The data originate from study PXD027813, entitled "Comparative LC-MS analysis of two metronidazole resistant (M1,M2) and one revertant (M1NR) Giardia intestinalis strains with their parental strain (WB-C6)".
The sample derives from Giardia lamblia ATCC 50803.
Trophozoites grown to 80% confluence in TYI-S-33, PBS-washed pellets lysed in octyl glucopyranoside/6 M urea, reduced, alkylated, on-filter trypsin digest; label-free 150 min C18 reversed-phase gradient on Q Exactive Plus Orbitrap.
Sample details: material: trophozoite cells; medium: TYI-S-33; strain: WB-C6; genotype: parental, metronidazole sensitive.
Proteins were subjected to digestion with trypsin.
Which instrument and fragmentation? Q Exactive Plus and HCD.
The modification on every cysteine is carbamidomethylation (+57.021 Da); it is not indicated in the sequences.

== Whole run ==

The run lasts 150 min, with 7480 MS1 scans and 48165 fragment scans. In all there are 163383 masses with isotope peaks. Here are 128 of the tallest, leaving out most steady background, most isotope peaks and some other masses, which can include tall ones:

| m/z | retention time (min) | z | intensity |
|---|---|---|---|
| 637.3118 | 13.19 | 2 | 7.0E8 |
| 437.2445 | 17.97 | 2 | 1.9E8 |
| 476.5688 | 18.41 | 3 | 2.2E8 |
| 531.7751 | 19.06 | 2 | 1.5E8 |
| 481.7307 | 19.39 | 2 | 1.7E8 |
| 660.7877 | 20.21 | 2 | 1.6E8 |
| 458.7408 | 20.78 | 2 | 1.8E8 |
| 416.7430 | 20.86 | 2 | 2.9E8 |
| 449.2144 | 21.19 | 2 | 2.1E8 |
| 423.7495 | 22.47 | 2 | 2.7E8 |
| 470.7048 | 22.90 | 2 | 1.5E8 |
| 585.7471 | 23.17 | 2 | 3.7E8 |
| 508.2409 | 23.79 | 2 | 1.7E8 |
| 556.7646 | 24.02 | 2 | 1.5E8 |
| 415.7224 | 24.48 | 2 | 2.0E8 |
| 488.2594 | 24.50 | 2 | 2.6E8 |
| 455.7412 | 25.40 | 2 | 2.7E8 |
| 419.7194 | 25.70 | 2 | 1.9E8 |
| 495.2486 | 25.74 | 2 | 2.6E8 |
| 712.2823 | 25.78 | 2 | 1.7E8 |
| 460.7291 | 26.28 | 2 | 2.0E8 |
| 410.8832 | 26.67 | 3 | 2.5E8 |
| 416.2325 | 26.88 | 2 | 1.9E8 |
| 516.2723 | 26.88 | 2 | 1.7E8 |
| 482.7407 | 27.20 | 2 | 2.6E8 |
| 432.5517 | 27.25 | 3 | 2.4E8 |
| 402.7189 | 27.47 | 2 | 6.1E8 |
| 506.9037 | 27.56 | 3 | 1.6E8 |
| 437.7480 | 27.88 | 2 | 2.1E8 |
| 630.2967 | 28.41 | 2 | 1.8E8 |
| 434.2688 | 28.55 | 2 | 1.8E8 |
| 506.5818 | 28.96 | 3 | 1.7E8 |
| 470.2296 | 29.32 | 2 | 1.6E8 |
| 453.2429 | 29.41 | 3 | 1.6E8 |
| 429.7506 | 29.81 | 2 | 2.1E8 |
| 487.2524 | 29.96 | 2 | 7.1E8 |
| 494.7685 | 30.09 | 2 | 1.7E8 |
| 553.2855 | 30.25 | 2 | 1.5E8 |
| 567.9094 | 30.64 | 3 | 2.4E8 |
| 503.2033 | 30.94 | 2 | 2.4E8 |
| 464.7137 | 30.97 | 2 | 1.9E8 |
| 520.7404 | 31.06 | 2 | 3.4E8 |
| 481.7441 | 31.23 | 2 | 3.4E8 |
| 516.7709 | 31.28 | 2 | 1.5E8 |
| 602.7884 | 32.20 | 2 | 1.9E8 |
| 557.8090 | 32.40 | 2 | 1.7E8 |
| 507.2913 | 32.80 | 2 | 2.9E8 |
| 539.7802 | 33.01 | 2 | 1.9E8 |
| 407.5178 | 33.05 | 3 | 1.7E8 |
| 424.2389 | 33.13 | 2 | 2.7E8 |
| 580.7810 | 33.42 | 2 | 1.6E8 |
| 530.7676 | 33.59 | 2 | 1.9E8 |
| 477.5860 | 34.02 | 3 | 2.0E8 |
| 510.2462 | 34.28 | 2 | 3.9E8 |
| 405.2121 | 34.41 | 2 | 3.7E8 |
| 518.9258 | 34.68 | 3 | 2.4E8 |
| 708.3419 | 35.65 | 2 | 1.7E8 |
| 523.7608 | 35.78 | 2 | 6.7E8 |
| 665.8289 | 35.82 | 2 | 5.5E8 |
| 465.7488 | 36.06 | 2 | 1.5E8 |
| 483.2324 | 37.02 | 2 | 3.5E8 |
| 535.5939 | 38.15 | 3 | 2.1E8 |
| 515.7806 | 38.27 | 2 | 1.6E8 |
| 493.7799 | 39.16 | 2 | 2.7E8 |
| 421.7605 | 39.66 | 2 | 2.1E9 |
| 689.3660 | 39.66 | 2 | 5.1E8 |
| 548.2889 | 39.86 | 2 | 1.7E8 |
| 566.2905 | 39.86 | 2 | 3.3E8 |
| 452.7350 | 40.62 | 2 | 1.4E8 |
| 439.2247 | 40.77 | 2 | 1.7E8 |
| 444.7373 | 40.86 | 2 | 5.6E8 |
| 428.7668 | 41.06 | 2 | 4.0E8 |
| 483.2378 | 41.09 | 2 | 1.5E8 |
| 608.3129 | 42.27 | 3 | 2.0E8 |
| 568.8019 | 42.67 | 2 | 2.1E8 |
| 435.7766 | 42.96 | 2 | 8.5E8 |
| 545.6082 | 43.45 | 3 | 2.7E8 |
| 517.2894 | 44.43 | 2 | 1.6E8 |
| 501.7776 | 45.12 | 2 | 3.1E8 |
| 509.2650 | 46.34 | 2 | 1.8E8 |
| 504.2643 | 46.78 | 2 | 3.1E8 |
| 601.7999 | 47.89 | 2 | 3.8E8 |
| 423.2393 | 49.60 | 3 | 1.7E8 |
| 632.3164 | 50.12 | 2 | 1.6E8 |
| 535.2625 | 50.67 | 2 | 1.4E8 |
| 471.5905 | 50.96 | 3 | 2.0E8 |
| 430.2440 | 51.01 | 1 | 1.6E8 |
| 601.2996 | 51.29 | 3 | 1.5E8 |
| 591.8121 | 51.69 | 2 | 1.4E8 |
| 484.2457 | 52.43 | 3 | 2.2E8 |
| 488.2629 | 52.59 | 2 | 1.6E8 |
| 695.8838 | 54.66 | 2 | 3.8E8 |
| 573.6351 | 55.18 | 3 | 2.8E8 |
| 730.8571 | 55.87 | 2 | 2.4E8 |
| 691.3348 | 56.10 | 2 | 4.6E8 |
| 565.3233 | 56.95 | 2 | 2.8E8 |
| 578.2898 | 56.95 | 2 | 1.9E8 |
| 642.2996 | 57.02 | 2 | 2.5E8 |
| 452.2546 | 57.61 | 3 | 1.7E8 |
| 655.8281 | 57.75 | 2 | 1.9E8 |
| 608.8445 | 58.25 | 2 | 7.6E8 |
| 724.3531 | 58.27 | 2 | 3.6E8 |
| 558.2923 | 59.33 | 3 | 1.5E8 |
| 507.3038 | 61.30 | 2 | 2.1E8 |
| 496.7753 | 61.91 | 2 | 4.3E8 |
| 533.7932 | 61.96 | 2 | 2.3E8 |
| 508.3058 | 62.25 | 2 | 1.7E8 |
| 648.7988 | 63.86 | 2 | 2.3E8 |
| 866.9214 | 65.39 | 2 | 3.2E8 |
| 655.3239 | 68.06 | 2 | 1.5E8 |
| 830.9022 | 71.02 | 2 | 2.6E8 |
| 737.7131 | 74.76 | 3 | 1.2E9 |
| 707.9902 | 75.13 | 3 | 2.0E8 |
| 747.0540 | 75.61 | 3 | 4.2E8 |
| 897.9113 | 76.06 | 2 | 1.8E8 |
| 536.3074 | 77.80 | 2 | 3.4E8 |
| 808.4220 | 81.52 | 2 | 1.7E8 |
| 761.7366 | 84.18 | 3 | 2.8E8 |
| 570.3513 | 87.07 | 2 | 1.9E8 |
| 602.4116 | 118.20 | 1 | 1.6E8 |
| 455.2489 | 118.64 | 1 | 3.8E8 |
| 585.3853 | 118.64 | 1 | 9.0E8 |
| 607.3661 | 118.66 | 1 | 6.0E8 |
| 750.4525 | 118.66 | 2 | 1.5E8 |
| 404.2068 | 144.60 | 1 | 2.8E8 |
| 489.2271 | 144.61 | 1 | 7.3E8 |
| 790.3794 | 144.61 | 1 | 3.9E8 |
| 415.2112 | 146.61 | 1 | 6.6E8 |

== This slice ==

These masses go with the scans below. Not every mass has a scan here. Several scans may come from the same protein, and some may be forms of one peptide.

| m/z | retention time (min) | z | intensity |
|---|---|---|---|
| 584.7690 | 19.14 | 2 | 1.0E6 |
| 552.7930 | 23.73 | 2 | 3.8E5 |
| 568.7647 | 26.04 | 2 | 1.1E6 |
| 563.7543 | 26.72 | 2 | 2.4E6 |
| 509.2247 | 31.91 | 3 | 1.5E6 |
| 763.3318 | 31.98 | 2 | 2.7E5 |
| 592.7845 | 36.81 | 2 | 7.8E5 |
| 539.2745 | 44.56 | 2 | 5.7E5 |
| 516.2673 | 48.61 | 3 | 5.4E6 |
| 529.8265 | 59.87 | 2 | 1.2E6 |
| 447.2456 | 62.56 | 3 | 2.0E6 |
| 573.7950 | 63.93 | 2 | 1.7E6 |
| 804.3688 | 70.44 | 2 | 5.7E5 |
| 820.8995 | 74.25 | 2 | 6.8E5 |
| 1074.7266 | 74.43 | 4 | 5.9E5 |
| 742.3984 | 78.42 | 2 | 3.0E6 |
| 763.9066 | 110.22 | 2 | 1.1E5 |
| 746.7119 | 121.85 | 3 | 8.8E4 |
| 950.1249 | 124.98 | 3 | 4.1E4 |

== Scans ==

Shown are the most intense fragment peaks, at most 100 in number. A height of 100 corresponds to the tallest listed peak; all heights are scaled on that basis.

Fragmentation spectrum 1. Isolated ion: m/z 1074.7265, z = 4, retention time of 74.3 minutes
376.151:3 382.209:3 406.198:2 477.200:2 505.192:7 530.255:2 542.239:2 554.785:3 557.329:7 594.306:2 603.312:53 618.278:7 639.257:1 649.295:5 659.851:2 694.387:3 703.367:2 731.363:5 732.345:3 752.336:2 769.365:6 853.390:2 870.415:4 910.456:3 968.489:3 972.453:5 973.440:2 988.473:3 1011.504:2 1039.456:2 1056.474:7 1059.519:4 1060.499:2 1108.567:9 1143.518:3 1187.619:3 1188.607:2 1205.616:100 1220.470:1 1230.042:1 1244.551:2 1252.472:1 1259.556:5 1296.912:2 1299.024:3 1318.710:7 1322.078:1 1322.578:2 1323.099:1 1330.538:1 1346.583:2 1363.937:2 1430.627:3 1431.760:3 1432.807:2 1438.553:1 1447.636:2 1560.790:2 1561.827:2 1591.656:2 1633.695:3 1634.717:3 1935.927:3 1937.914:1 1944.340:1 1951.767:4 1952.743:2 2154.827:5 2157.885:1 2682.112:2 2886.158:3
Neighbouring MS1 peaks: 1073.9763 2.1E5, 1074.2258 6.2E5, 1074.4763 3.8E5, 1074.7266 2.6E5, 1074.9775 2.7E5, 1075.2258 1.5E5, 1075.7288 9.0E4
Plausible peptides: no confident match

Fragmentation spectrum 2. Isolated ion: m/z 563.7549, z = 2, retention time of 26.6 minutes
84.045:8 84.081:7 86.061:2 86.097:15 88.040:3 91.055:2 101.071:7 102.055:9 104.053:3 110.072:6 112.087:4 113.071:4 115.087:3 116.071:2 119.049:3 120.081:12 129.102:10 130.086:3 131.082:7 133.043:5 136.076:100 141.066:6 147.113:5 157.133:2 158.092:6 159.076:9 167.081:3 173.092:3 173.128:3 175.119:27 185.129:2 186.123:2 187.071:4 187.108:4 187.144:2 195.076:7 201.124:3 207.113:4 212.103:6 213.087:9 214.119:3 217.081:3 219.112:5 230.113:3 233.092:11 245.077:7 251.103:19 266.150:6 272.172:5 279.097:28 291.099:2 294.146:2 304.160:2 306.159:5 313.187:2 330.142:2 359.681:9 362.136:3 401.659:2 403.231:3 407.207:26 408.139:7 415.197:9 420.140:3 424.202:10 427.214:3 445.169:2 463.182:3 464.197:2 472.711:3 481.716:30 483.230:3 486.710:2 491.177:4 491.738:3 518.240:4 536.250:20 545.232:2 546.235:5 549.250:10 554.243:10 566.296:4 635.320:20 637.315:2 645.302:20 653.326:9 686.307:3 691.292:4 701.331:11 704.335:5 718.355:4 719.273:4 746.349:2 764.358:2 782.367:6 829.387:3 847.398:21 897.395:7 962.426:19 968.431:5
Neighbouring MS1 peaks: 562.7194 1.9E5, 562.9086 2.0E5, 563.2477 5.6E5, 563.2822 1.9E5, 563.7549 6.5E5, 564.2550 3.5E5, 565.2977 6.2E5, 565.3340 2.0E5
Plausible peptides:
* GTADESYVER | 0.99
What each peak is: 136.076 = imm(Y), 175.119 = y1+, 635.320 = y5-H2O+, 159.076 = b2+, 102.055 = imm(E), 653.326 = y5+, 84.045 = imm(E-H2O), 897.395 = y7+, 131.082 = a2+, 141.066 = b2-H2O+, 212.103 = b3-H2O+, 782.367 = y6+, 158.092 = y1-NH3+, 968.431 = y8+, 566.296 = y4+, 112.087 = imm(R-NH3), 88.040 = imm(D), 403.231 = y3+, 230.113 = b3+, 304.160 = y2+, 764.358 = y6-H2O+

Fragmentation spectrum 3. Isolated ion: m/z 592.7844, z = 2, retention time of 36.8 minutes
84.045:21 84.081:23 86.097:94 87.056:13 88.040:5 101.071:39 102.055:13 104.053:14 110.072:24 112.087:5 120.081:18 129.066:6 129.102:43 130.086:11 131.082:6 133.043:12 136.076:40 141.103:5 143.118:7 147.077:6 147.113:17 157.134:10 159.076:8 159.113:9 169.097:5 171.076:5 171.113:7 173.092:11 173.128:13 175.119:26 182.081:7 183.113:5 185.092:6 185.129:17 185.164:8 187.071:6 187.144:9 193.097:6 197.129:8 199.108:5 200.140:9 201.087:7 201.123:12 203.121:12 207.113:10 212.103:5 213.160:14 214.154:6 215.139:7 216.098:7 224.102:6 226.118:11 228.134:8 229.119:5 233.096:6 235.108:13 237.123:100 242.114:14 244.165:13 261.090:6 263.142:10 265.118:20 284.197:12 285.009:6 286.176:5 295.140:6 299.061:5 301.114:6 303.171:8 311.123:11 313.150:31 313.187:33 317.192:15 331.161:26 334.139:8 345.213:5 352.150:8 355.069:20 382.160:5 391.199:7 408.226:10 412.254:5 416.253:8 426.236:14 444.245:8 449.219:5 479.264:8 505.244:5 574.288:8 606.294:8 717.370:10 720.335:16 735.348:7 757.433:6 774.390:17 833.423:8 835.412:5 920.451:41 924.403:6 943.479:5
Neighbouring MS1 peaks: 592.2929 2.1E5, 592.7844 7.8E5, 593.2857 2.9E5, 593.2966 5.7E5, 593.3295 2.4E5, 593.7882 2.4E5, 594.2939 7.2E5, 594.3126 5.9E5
Plausible peptides:
* TYSLNTCTPK | 0.99
What each peak is: 237.123 = a2+, 86.097 = imm(L/I), 129.102 = y1-H2O+, 920.451 = y8+, 136.076 = imm(Y), 84.081 = imm(K-NH3), 265.118 = b2+, 147.113 = y1+, 720.335 = y6+, 244.165 = y2+, 87.056 = imm(N), 133.043 = imm(C(cam)), 130.086 = y1-NH3+, 833.423 = y7+, 352.150 = b3+, 334.139 = b3-H2O+, 606.294 = y5+, 345.213 = y3+, 505.244 = y4+

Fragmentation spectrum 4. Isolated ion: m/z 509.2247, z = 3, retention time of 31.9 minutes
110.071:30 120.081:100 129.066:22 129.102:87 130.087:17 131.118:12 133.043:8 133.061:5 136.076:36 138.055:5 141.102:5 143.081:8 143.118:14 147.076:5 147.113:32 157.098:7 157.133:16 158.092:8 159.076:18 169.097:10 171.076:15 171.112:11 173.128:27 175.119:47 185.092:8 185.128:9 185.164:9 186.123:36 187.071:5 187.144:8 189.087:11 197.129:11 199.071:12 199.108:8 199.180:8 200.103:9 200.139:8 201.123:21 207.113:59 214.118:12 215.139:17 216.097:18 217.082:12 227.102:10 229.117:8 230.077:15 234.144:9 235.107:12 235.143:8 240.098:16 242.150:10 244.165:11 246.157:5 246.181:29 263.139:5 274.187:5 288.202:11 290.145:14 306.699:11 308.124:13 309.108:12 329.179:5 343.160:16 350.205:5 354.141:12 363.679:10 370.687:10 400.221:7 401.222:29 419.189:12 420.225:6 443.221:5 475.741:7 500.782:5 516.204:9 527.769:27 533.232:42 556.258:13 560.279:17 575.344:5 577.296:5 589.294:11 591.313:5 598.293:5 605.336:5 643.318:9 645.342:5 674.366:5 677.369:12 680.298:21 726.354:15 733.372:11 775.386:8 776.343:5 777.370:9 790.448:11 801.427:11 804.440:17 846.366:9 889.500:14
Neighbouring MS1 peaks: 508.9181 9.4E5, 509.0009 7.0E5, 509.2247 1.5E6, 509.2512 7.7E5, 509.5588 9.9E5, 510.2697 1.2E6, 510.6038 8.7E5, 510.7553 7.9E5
Plausible peptides:
* IKECEDAFNEDR | 0.90
What each peak is: 120.081 = imm(F), 175.119 = y1+, 533.232 = y4+, 680.298 = y5+, 290.145 = y2+, 419.189 = y3+, 846.366 = b7+, 516.204 = y4-NH3+, 133.043 = imm(C(cam)), 158.092 = y1-NH3+

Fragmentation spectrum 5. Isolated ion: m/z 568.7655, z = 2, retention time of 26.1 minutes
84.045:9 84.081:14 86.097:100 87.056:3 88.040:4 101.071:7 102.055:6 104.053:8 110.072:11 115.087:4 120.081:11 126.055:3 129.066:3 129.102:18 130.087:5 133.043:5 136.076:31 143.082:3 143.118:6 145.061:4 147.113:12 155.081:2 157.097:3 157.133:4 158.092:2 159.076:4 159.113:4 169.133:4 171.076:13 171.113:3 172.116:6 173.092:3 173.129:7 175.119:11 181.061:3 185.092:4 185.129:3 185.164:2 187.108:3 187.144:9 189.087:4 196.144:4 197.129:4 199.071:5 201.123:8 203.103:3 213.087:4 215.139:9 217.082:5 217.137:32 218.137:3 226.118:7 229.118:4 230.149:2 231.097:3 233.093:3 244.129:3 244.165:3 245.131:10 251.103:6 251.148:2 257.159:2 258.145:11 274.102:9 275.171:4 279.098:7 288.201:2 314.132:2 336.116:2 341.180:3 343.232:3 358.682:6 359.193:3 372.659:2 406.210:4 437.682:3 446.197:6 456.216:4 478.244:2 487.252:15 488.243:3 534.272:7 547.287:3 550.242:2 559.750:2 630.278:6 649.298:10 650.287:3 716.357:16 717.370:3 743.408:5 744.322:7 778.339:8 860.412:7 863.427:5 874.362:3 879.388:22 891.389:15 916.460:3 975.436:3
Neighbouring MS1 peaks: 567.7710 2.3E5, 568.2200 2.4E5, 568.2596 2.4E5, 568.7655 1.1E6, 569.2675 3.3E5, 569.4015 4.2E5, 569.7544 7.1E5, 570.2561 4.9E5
Plausible peptides:
* SGITEDGAMQK | 0.99
What each peak is: 86.097 = imm(L/I), 879.388 = y8+, 129.102 = y1-H2O+, 84.081 = imm(K-NH3), 147.113 = y1+, 258.145 = b3+, 649.298 = y6+, 84.045 = imm(E-H2O), 778.339 = y7+, 104.053 = imm(M), 101.071 = imm(Q), 534.272 = y5+, 102.055 = imm(E), 130.087 = y1-NH3+, 145.061 = b2+, 406.210 = y3+, 275.171 = y2+, 88.040 = imm(D), 359.193 = b4+, 975.436 = y9-NH3+, 341.180 = b4-H2O+, 257.159 = y2-H2O+, 230.149 = a3+

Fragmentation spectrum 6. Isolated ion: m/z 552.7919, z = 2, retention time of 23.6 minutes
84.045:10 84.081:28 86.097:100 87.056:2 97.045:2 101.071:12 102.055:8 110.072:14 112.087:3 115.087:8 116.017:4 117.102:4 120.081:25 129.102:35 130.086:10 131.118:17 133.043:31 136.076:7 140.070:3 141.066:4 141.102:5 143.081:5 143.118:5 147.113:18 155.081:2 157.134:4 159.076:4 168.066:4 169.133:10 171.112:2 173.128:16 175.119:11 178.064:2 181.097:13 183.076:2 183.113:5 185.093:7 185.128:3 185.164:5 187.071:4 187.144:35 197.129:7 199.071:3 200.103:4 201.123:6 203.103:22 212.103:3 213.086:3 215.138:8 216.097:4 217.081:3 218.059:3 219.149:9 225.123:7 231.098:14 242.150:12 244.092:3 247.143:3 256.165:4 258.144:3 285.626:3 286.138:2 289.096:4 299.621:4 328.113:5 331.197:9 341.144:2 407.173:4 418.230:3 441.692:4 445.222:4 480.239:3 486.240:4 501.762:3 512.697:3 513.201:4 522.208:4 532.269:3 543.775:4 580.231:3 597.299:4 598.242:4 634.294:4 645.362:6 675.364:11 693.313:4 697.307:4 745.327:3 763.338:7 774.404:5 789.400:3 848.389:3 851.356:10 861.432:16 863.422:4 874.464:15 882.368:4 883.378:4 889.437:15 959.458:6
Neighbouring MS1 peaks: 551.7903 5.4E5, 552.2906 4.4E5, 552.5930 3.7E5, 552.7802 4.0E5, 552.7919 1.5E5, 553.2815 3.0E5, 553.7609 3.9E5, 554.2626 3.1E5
Plausible peptides:
* LQSELNSPSK with an M+2 precursor | 0.90
What each peak is: 86.097 = imm(L/I), 129.102 = y1-H2O+, 84.081 = imm(K-NH3), 147.113 = y1+, 861.432 = y8+, 242.150 = b2+, 101.071 = imm(Q), 84.045 = imm(E-H2O), 130.086 = y1-NH3+, 331.197 = y3+, 102.055 = imm(E), 225.123 = b2-NH3+, 645.362 = y6+, 774.404 = y7+, 486.240 = y9-H2O++, 418.230 = y4+, 532.269 = y5+, 87.056 = imm(N)

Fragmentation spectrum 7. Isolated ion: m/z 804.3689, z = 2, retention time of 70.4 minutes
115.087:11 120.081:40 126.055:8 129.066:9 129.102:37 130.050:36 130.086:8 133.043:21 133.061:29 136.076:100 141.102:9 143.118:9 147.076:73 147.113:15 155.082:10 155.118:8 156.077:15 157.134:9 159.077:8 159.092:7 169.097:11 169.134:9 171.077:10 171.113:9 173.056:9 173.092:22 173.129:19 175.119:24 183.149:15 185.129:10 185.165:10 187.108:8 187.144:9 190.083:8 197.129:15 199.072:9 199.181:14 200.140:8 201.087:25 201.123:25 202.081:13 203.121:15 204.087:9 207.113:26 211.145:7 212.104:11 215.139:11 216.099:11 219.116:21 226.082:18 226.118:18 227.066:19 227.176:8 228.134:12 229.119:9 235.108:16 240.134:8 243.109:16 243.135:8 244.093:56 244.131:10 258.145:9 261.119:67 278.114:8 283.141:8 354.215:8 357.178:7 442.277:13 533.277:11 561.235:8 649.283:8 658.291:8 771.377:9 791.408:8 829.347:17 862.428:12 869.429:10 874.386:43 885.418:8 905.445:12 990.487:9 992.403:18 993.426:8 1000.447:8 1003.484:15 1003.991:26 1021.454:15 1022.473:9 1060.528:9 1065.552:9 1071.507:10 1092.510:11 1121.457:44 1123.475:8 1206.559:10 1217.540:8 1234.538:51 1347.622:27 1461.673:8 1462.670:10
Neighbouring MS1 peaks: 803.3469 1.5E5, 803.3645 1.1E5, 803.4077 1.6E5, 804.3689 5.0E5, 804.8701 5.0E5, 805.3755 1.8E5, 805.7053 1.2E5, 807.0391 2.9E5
Plausible peptides:
* YADNIDHYELLNQ | 0.99
What each peak is: 136.076 = imm(Y), 147.076 = y1+, 261.119 = y2+, 244.093 = y2-NH3+, 1234.538 = b10+, 1121.457 = b9+, 130.050 = y1-NH3+, 1347.622 = b11+, 207.113 = a2+, 992.403 = b8+, 829.347 = b7+, 243.109 = y2-H2O+, 235.108 = b2+, 1462.670 = b12+ 13C, 129.066 = y1-H2O+, 561.235 = b9++, 1461.673 = b12+, 357.178 = y3-NH3+

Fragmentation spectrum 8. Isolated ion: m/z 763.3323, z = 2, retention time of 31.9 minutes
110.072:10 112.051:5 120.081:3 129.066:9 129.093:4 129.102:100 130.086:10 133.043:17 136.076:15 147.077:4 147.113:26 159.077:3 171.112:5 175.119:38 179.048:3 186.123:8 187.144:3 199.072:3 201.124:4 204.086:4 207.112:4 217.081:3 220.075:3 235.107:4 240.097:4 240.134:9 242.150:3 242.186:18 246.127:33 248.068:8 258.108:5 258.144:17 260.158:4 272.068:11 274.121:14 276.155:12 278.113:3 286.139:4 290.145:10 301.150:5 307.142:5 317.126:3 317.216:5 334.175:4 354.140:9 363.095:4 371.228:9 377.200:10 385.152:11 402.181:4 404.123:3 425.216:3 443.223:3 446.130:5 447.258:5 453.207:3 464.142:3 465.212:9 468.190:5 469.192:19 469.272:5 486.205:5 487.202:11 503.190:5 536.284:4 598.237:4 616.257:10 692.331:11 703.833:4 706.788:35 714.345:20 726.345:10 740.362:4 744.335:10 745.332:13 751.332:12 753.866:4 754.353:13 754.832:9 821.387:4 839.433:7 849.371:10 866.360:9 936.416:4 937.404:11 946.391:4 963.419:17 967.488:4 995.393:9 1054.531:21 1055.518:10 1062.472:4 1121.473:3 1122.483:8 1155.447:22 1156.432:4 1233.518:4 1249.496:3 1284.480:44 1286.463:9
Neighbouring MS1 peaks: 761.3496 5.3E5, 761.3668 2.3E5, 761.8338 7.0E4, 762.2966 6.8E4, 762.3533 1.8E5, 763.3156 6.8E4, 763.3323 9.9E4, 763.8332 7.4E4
Plausible peptides:
* IKECEDAFNEDR | 0.99
What each peak is: 1284.480 = y10+, 175.119 = y1+, 706.788 = y11++, 1155.447 = y9+, 242.186 = b2+, 133.043 = imm(C(cam)), 751.332 = y6+, 290.145 = y2+, 754.832 = precursor-NH3++, 866.360 = y7+, 995.393 = y8+, 371.228 = b3+, 120.081 = imm(F)

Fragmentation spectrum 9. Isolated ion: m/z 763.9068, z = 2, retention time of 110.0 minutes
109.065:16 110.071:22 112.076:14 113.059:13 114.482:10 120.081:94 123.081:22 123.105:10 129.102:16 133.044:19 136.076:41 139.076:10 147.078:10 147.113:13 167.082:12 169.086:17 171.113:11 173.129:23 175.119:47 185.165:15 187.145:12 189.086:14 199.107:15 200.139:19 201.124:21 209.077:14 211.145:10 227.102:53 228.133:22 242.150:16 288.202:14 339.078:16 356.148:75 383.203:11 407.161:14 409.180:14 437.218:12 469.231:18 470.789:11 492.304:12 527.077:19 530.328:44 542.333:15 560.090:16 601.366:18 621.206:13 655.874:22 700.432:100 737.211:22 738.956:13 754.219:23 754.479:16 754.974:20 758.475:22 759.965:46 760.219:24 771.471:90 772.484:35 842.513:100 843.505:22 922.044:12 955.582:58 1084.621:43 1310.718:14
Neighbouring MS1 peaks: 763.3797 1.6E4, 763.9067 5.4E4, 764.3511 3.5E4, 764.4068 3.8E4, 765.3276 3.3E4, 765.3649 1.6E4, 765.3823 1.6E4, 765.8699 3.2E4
Plausible peptides:
* DTPEELAAGILELR | 0.99
What each peak is: 842.513 = y8+, 700.432 = y6+, 771.471 = y7+, 955.582 = y9+, 175.119 = y1+, 530.328 = y4+, 1084.621 = y10+, 655.874 = y12++, 469.231 = internal-PEEL, 242.150 = internal-AGI, 288.202 = y2+, 189.086 = a2+, 1310.718 = y12+

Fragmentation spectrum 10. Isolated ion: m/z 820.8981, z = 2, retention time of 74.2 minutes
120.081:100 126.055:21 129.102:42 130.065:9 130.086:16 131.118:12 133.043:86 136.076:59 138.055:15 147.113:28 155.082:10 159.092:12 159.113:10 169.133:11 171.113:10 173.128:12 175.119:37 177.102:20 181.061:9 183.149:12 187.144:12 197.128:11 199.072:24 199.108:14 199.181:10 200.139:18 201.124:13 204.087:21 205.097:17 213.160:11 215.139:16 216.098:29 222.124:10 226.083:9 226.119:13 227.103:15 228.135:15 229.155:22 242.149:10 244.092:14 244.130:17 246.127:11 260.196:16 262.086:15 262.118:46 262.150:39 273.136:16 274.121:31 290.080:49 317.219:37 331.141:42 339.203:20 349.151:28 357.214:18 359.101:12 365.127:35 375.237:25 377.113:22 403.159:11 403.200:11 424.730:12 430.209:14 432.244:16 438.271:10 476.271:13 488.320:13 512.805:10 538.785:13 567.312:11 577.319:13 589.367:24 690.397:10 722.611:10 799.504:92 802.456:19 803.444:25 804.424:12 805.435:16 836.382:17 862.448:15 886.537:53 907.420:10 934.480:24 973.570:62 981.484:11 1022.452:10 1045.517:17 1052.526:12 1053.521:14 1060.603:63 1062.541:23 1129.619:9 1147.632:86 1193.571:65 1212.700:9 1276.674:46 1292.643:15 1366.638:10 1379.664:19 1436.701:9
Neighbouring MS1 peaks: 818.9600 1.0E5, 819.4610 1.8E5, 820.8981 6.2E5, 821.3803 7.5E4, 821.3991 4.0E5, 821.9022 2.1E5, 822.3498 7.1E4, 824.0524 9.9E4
Plausible peptides:
* GFCESSSSPITLISR | 0.99
What each peak is: 120.081 = imm(F), 799.504 = y7+, 1147.632 = y11+, 133.043 = imm(C(cam)), 1060.603 = y10+, 973.570 = y9+, 886.537 = y8+, 1276.674 = y12+, 262.150 = y2+, 175.119 = y1+, 365.127 = b3+, 375.237 = y3+, 589.367 = y5+, 377.113 = internal-CES, 177.102 = a2+, 1379.664 = b13+, 205.097 = b2+, 488.320 = y4+, 359.101 = internal-CES-H2O, 1436.701 = y13+, 1129.619 = y11-H2O+

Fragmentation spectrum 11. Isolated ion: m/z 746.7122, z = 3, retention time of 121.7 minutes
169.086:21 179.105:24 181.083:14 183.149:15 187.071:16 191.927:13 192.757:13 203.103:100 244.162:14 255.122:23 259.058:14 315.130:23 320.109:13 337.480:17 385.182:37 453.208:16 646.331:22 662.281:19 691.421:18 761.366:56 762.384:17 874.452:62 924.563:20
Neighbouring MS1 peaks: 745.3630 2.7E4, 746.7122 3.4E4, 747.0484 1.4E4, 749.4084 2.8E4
Plausible peptides:
* DAQFAELTSSLSLLDQIEEK with an M+1 precursor | 0.90
What each peak is: 203.103 = y3++, 874.452 = y7+, 761.366 = y6+, 315.130 = b3+, 662.281 = b6+, 187.071 = b2+

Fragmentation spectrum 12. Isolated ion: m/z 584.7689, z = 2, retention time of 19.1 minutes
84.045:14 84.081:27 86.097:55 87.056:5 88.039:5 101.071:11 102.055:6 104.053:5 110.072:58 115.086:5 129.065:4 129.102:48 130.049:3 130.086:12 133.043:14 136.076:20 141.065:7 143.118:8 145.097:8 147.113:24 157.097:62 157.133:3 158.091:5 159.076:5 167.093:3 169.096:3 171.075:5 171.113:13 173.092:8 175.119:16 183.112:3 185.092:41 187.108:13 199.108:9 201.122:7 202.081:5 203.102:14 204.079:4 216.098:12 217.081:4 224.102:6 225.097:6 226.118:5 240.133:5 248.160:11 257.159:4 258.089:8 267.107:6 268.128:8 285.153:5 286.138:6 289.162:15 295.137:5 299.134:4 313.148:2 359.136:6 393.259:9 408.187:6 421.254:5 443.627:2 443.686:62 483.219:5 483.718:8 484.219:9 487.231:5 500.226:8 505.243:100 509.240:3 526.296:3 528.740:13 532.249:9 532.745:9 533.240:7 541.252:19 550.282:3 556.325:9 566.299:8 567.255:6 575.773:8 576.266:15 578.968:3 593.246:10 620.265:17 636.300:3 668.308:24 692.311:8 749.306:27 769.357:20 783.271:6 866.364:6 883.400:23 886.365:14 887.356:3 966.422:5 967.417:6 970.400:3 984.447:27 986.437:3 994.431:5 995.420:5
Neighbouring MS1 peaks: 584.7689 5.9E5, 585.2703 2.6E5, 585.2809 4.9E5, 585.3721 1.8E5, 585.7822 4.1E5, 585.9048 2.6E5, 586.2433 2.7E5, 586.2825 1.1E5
Plausible peptides:
* SPTNTYPCTK | 0.99
What each peak is: 505.243 = y4+, 157.097 = a2+, 129.102 = y1-H2O+, 185.092 = b2+, 984.447 = y8+, 84.081 = imm(K-NH3), 147.113 = y1+, 668.308 = y5+, 883.400 = y7+, 136.076 = imm(Y), 769.357 = y6+, 541.252 = y9++, 133.043 = imm(C(cam)), 216.098 = internal-TN, 130.086 = y1-NH3+, 248.160 = y2+, 484.219 = y8-NH3++, 532.745 = y9-NH3++, 199.108 = internal-PT, 532.249 = y9-H2O++, 258.089 = internal-PC, 483.718 = y8-H2O++, 268.128 = b3-H2O+, 408.187 = y3+, 866.364 = y7-NH3+, 967.417 = y8-NH3+, 286.138 = b3+, 359.136 = internal-PCT, 87.056 = imm(N), 487.231 = y4-H2O+, 483.219 = b5-H2O+, 313.148 = internal-PTN
Apparently also in the isolation window: LGIHEDSENR/2 at m/z 585.28, with 171.113 = b2+, 175.119 = y1+, 289.162 = y2+, 421.254 = b4+, 620.265 = y5+, 749.306 = y6+, 886.365 = y7+

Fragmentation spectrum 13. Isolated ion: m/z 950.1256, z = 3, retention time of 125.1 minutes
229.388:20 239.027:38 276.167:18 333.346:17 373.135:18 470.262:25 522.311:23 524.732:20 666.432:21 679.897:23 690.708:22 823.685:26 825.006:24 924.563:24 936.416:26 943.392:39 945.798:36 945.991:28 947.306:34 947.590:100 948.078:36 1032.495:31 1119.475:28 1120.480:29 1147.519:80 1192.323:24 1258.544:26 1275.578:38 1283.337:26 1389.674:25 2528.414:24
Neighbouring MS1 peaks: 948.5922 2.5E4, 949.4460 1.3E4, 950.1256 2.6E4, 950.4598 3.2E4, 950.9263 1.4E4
Plausible peptides:
* LAEEYNDNVALQVLQDYEEYTSLK with an M+1 precursor | 0.60
* none of these | 0.40
What each peak is: 1147.519 = y9+, 1275.578 = y10+, 1032.495 = y8+, 1120.480 = b10+ 13C, 1119.475 = b10+, 1258.544 = y10-NH3+

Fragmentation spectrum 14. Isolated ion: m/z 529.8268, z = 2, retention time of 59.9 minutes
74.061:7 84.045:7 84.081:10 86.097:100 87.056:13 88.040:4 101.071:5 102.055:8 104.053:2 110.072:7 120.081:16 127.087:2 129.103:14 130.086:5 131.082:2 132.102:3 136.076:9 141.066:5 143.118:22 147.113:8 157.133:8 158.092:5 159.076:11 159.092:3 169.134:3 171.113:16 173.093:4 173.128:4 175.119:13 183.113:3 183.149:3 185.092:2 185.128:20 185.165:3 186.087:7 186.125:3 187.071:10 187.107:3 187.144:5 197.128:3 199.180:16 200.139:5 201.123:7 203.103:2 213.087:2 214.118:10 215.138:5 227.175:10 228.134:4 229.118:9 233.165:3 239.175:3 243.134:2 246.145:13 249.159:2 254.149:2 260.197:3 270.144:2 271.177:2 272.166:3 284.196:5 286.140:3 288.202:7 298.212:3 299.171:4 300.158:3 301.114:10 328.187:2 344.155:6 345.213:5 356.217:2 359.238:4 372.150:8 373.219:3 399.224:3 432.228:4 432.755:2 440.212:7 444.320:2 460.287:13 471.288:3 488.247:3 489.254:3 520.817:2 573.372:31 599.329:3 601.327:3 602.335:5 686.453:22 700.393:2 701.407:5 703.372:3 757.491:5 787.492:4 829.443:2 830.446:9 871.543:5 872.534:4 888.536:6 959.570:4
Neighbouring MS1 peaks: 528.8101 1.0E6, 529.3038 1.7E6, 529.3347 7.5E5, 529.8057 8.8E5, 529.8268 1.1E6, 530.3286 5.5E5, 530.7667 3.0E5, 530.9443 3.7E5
Plausible peptides:
* VATTEIALLK | 0.99
What each peak is: 86.097 = imm(L/I), 143.118 = a2+, 686.453 = y6+, 171.113 = b2+, 129.103 = y1-H2O+, 84.081 = imm(K-NH3), 147.113 = y1+, 102.055 = imm(E), 74.061 = imm(T), 84.045 = imm(E-H2O), 888.536 = y8+, 130.086 = y1-NH3+, 959.570 = y9+, 787.492 = y7+, 471.288 = y9-H2O++, 298.212 = internal-IAL, 260.197 = y2+, 254.149 = b3-H2O+, 520.817 = precursor-H2O++, 444.320 = y4+
Apparently also in the isolation window: GENAILTAIR/2 at m/z 529.30, with 175.119 = y1+, 187.071 = b2+, 288.202 = y2+, 301.114 = b3+, 359.238 = y3+, 372.150 = b4+, 460.287 = y4+, 573.372 = y5+, 757.491 = y7+

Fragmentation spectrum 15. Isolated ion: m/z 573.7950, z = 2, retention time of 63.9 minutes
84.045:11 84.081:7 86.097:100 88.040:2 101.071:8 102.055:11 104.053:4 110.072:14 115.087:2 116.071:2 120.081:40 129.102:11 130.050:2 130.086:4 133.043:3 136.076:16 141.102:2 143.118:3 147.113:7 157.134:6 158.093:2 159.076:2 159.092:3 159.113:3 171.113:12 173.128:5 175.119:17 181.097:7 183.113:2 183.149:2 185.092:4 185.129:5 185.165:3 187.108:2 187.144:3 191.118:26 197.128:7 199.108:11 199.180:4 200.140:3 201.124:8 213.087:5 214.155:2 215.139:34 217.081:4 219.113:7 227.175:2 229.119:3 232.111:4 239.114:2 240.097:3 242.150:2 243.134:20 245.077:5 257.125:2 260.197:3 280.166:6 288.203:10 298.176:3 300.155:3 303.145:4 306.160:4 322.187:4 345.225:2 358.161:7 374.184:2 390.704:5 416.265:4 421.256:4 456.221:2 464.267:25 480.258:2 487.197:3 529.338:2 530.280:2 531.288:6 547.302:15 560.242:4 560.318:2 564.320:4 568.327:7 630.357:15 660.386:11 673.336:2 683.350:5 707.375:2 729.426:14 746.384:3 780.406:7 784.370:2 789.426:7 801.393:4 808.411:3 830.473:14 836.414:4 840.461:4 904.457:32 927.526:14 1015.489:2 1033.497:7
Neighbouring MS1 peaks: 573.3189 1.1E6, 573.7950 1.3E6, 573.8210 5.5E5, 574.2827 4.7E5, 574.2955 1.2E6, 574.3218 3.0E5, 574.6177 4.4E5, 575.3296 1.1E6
Plausible peptides:
* LEDEIMQLR | 0.99
What each peak is: 86.097 = imm(L/I), 215.139 = a2+, 904.457 = y7+, 243.134 = b2+, 175.119 = y1+, 547.302 = y4+, 102.055 = imm(E), 660.386 = y5+, 84.045 = imm(E-H2O), 288.203 = y2+, 101.071 = imm(Q), 358.161 = b3+, 789.426 = y6+, 1033.497 = y8+, 322.187 = y5-NH3++, 416.265 = y3+, 104.053 = imm(M), 158.093 = y1-NH3+, 88.040 = imm(D), 1015.489 = y8-H2O+, 530.280 = y4-NH3+

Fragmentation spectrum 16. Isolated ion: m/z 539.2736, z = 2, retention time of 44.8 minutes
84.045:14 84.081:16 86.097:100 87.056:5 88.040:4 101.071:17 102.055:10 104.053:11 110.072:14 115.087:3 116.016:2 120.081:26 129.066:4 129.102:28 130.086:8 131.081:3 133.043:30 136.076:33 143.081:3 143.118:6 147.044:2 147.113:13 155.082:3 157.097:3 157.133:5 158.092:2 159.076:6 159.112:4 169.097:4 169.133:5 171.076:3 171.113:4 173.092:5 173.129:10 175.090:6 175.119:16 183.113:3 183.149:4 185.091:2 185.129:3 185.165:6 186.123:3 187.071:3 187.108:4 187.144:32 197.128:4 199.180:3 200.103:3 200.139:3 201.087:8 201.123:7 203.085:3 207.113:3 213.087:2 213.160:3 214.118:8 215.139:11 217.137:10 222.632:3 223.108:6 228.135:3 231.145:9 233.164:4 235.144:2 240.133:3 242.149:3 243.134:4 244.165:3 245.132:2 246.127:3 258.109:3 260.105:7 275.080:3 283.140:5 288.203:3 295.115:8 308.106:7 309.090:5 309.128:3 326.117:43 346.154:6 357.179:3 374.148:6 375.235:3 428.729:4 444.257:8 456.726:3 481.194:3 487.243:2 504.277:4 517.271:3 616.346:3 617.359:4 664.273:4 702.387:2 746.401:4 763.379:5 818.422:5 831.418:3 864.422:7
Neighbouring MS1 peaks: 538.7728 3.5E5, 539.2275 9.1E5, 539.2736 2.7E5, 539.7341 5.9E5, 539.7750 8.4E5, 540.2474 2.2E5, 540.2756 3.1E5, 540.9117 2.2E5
Plausible peptides:
* MAQEIESLR with an M+1 precursor | 0.85
* none of these | 0.15
What each peak is: 86.097 = imm(L/I), 101.071 = imm(Q), 175.119 = y1+, 84.045 = imm(E-H2O), 104.053 = imm(M), 102.055 = imm(E), 175.090 = a2+, 504.277 = y4+, 428.729 = y7-H2O++, 746.401 = y6+, 617.359 = y5+, 203.085 = b2+, 375.235 = y3+, 288.203 = y2+, 158.092 = y1-NH3+

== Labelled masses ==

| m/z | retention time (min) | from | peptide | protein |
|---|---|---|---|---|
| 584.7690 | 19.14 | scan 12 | SPTNTYPCTK | Uncharacterized protein (A8BCC6) |
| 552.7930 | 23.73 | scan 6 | LQSELNSPSK with an M+2 precursor | Ankyrin repeat protein 1 (A8BBX9) |
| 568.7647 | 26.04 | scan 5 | SGITEDGAMQK | Ankyrin repeat protein 1 (A8BBX9) |
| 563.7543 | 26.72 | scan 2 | GTADESYVER | Ankyrin repeat protein 1 (A8BBX9) |
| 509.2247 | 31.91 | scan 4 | IKECEDAFNEDR | Sperm tail domain-containing protein (A8BRG3) |
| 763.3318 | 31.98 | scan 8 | IKECEDAFNEDR | Sperm tail domain-containing protein (A8BRG3) |
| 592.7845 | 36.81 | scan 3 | TYSLNTCTPK | Uncharacterized protein (A8BCC6) |
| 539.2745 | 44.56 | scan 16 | MAQEIESLR with an M+1 precursor | Ankyrin repeat protein 1 (A8BBX9) |
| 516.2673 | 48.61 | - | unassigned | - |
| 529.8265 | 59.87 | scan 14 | VATTEIALLK | Ankyrin repeat protein 1 (A8BBX9) |
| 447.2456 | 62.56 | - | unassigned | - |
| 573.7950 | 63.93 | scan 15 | LEDEIMQLR | Ankyrin repeat protein 1 (A8BBX9) |
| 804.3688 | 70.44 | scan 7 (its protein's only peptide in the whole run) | YADNIDHYELLNQ | U3 small nucleolar ribonucleoprotein IMP3 (A8B8I9) (rests on one peptide) |
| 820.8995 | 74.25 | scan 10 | GFCESSSSPITLISR | Uncharacterized protein (A8BCC6) |
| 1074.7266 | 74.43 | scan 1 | unassigned | - |
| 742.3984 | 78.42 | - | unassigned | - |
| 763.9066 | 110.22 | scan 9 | DTPEELAAGILELR | Sperm tail domain-containing protein (A8BRG3) |
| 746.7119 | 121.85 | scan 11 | DAQFAELTSSLSLLDQIEEK with an M+1 precursor | Ankyrin repeat protein 1 (A8BBX9) |
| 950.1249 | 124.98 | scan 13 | LAEEYNDNVALQVLQDYEEYTSLK with an M+1 precursor (uncertain) | Sperm tail domain-containing protein (A8BRG3), if the peptide is right |

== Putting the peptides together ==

- Scans 2, 5, 6, 11, 14, 15 and 16: 7 peptides of Ankyrin repeat protein 1 (GL50803_0023235, A8BBX9). These scans cover residues 254-264, 318-326, 346-355, 368-377, 386-404 and 594-613 of its 952 residues.
- Scans 3, 10 and 12: 3 peptides of Uncharacterized protein (GL50803_0016679, A8BCC6). These scans cover residues 94-113 and 370-384 of its 593 residues.
- Scans 4, 8 and 9: 2 peptides of Sperm tail domain-containing protein (GL50803_0016237, A8BRG3). These scans cover residues 128-141 and 202-213 of its 678 residues. Scan 13 may belong here too.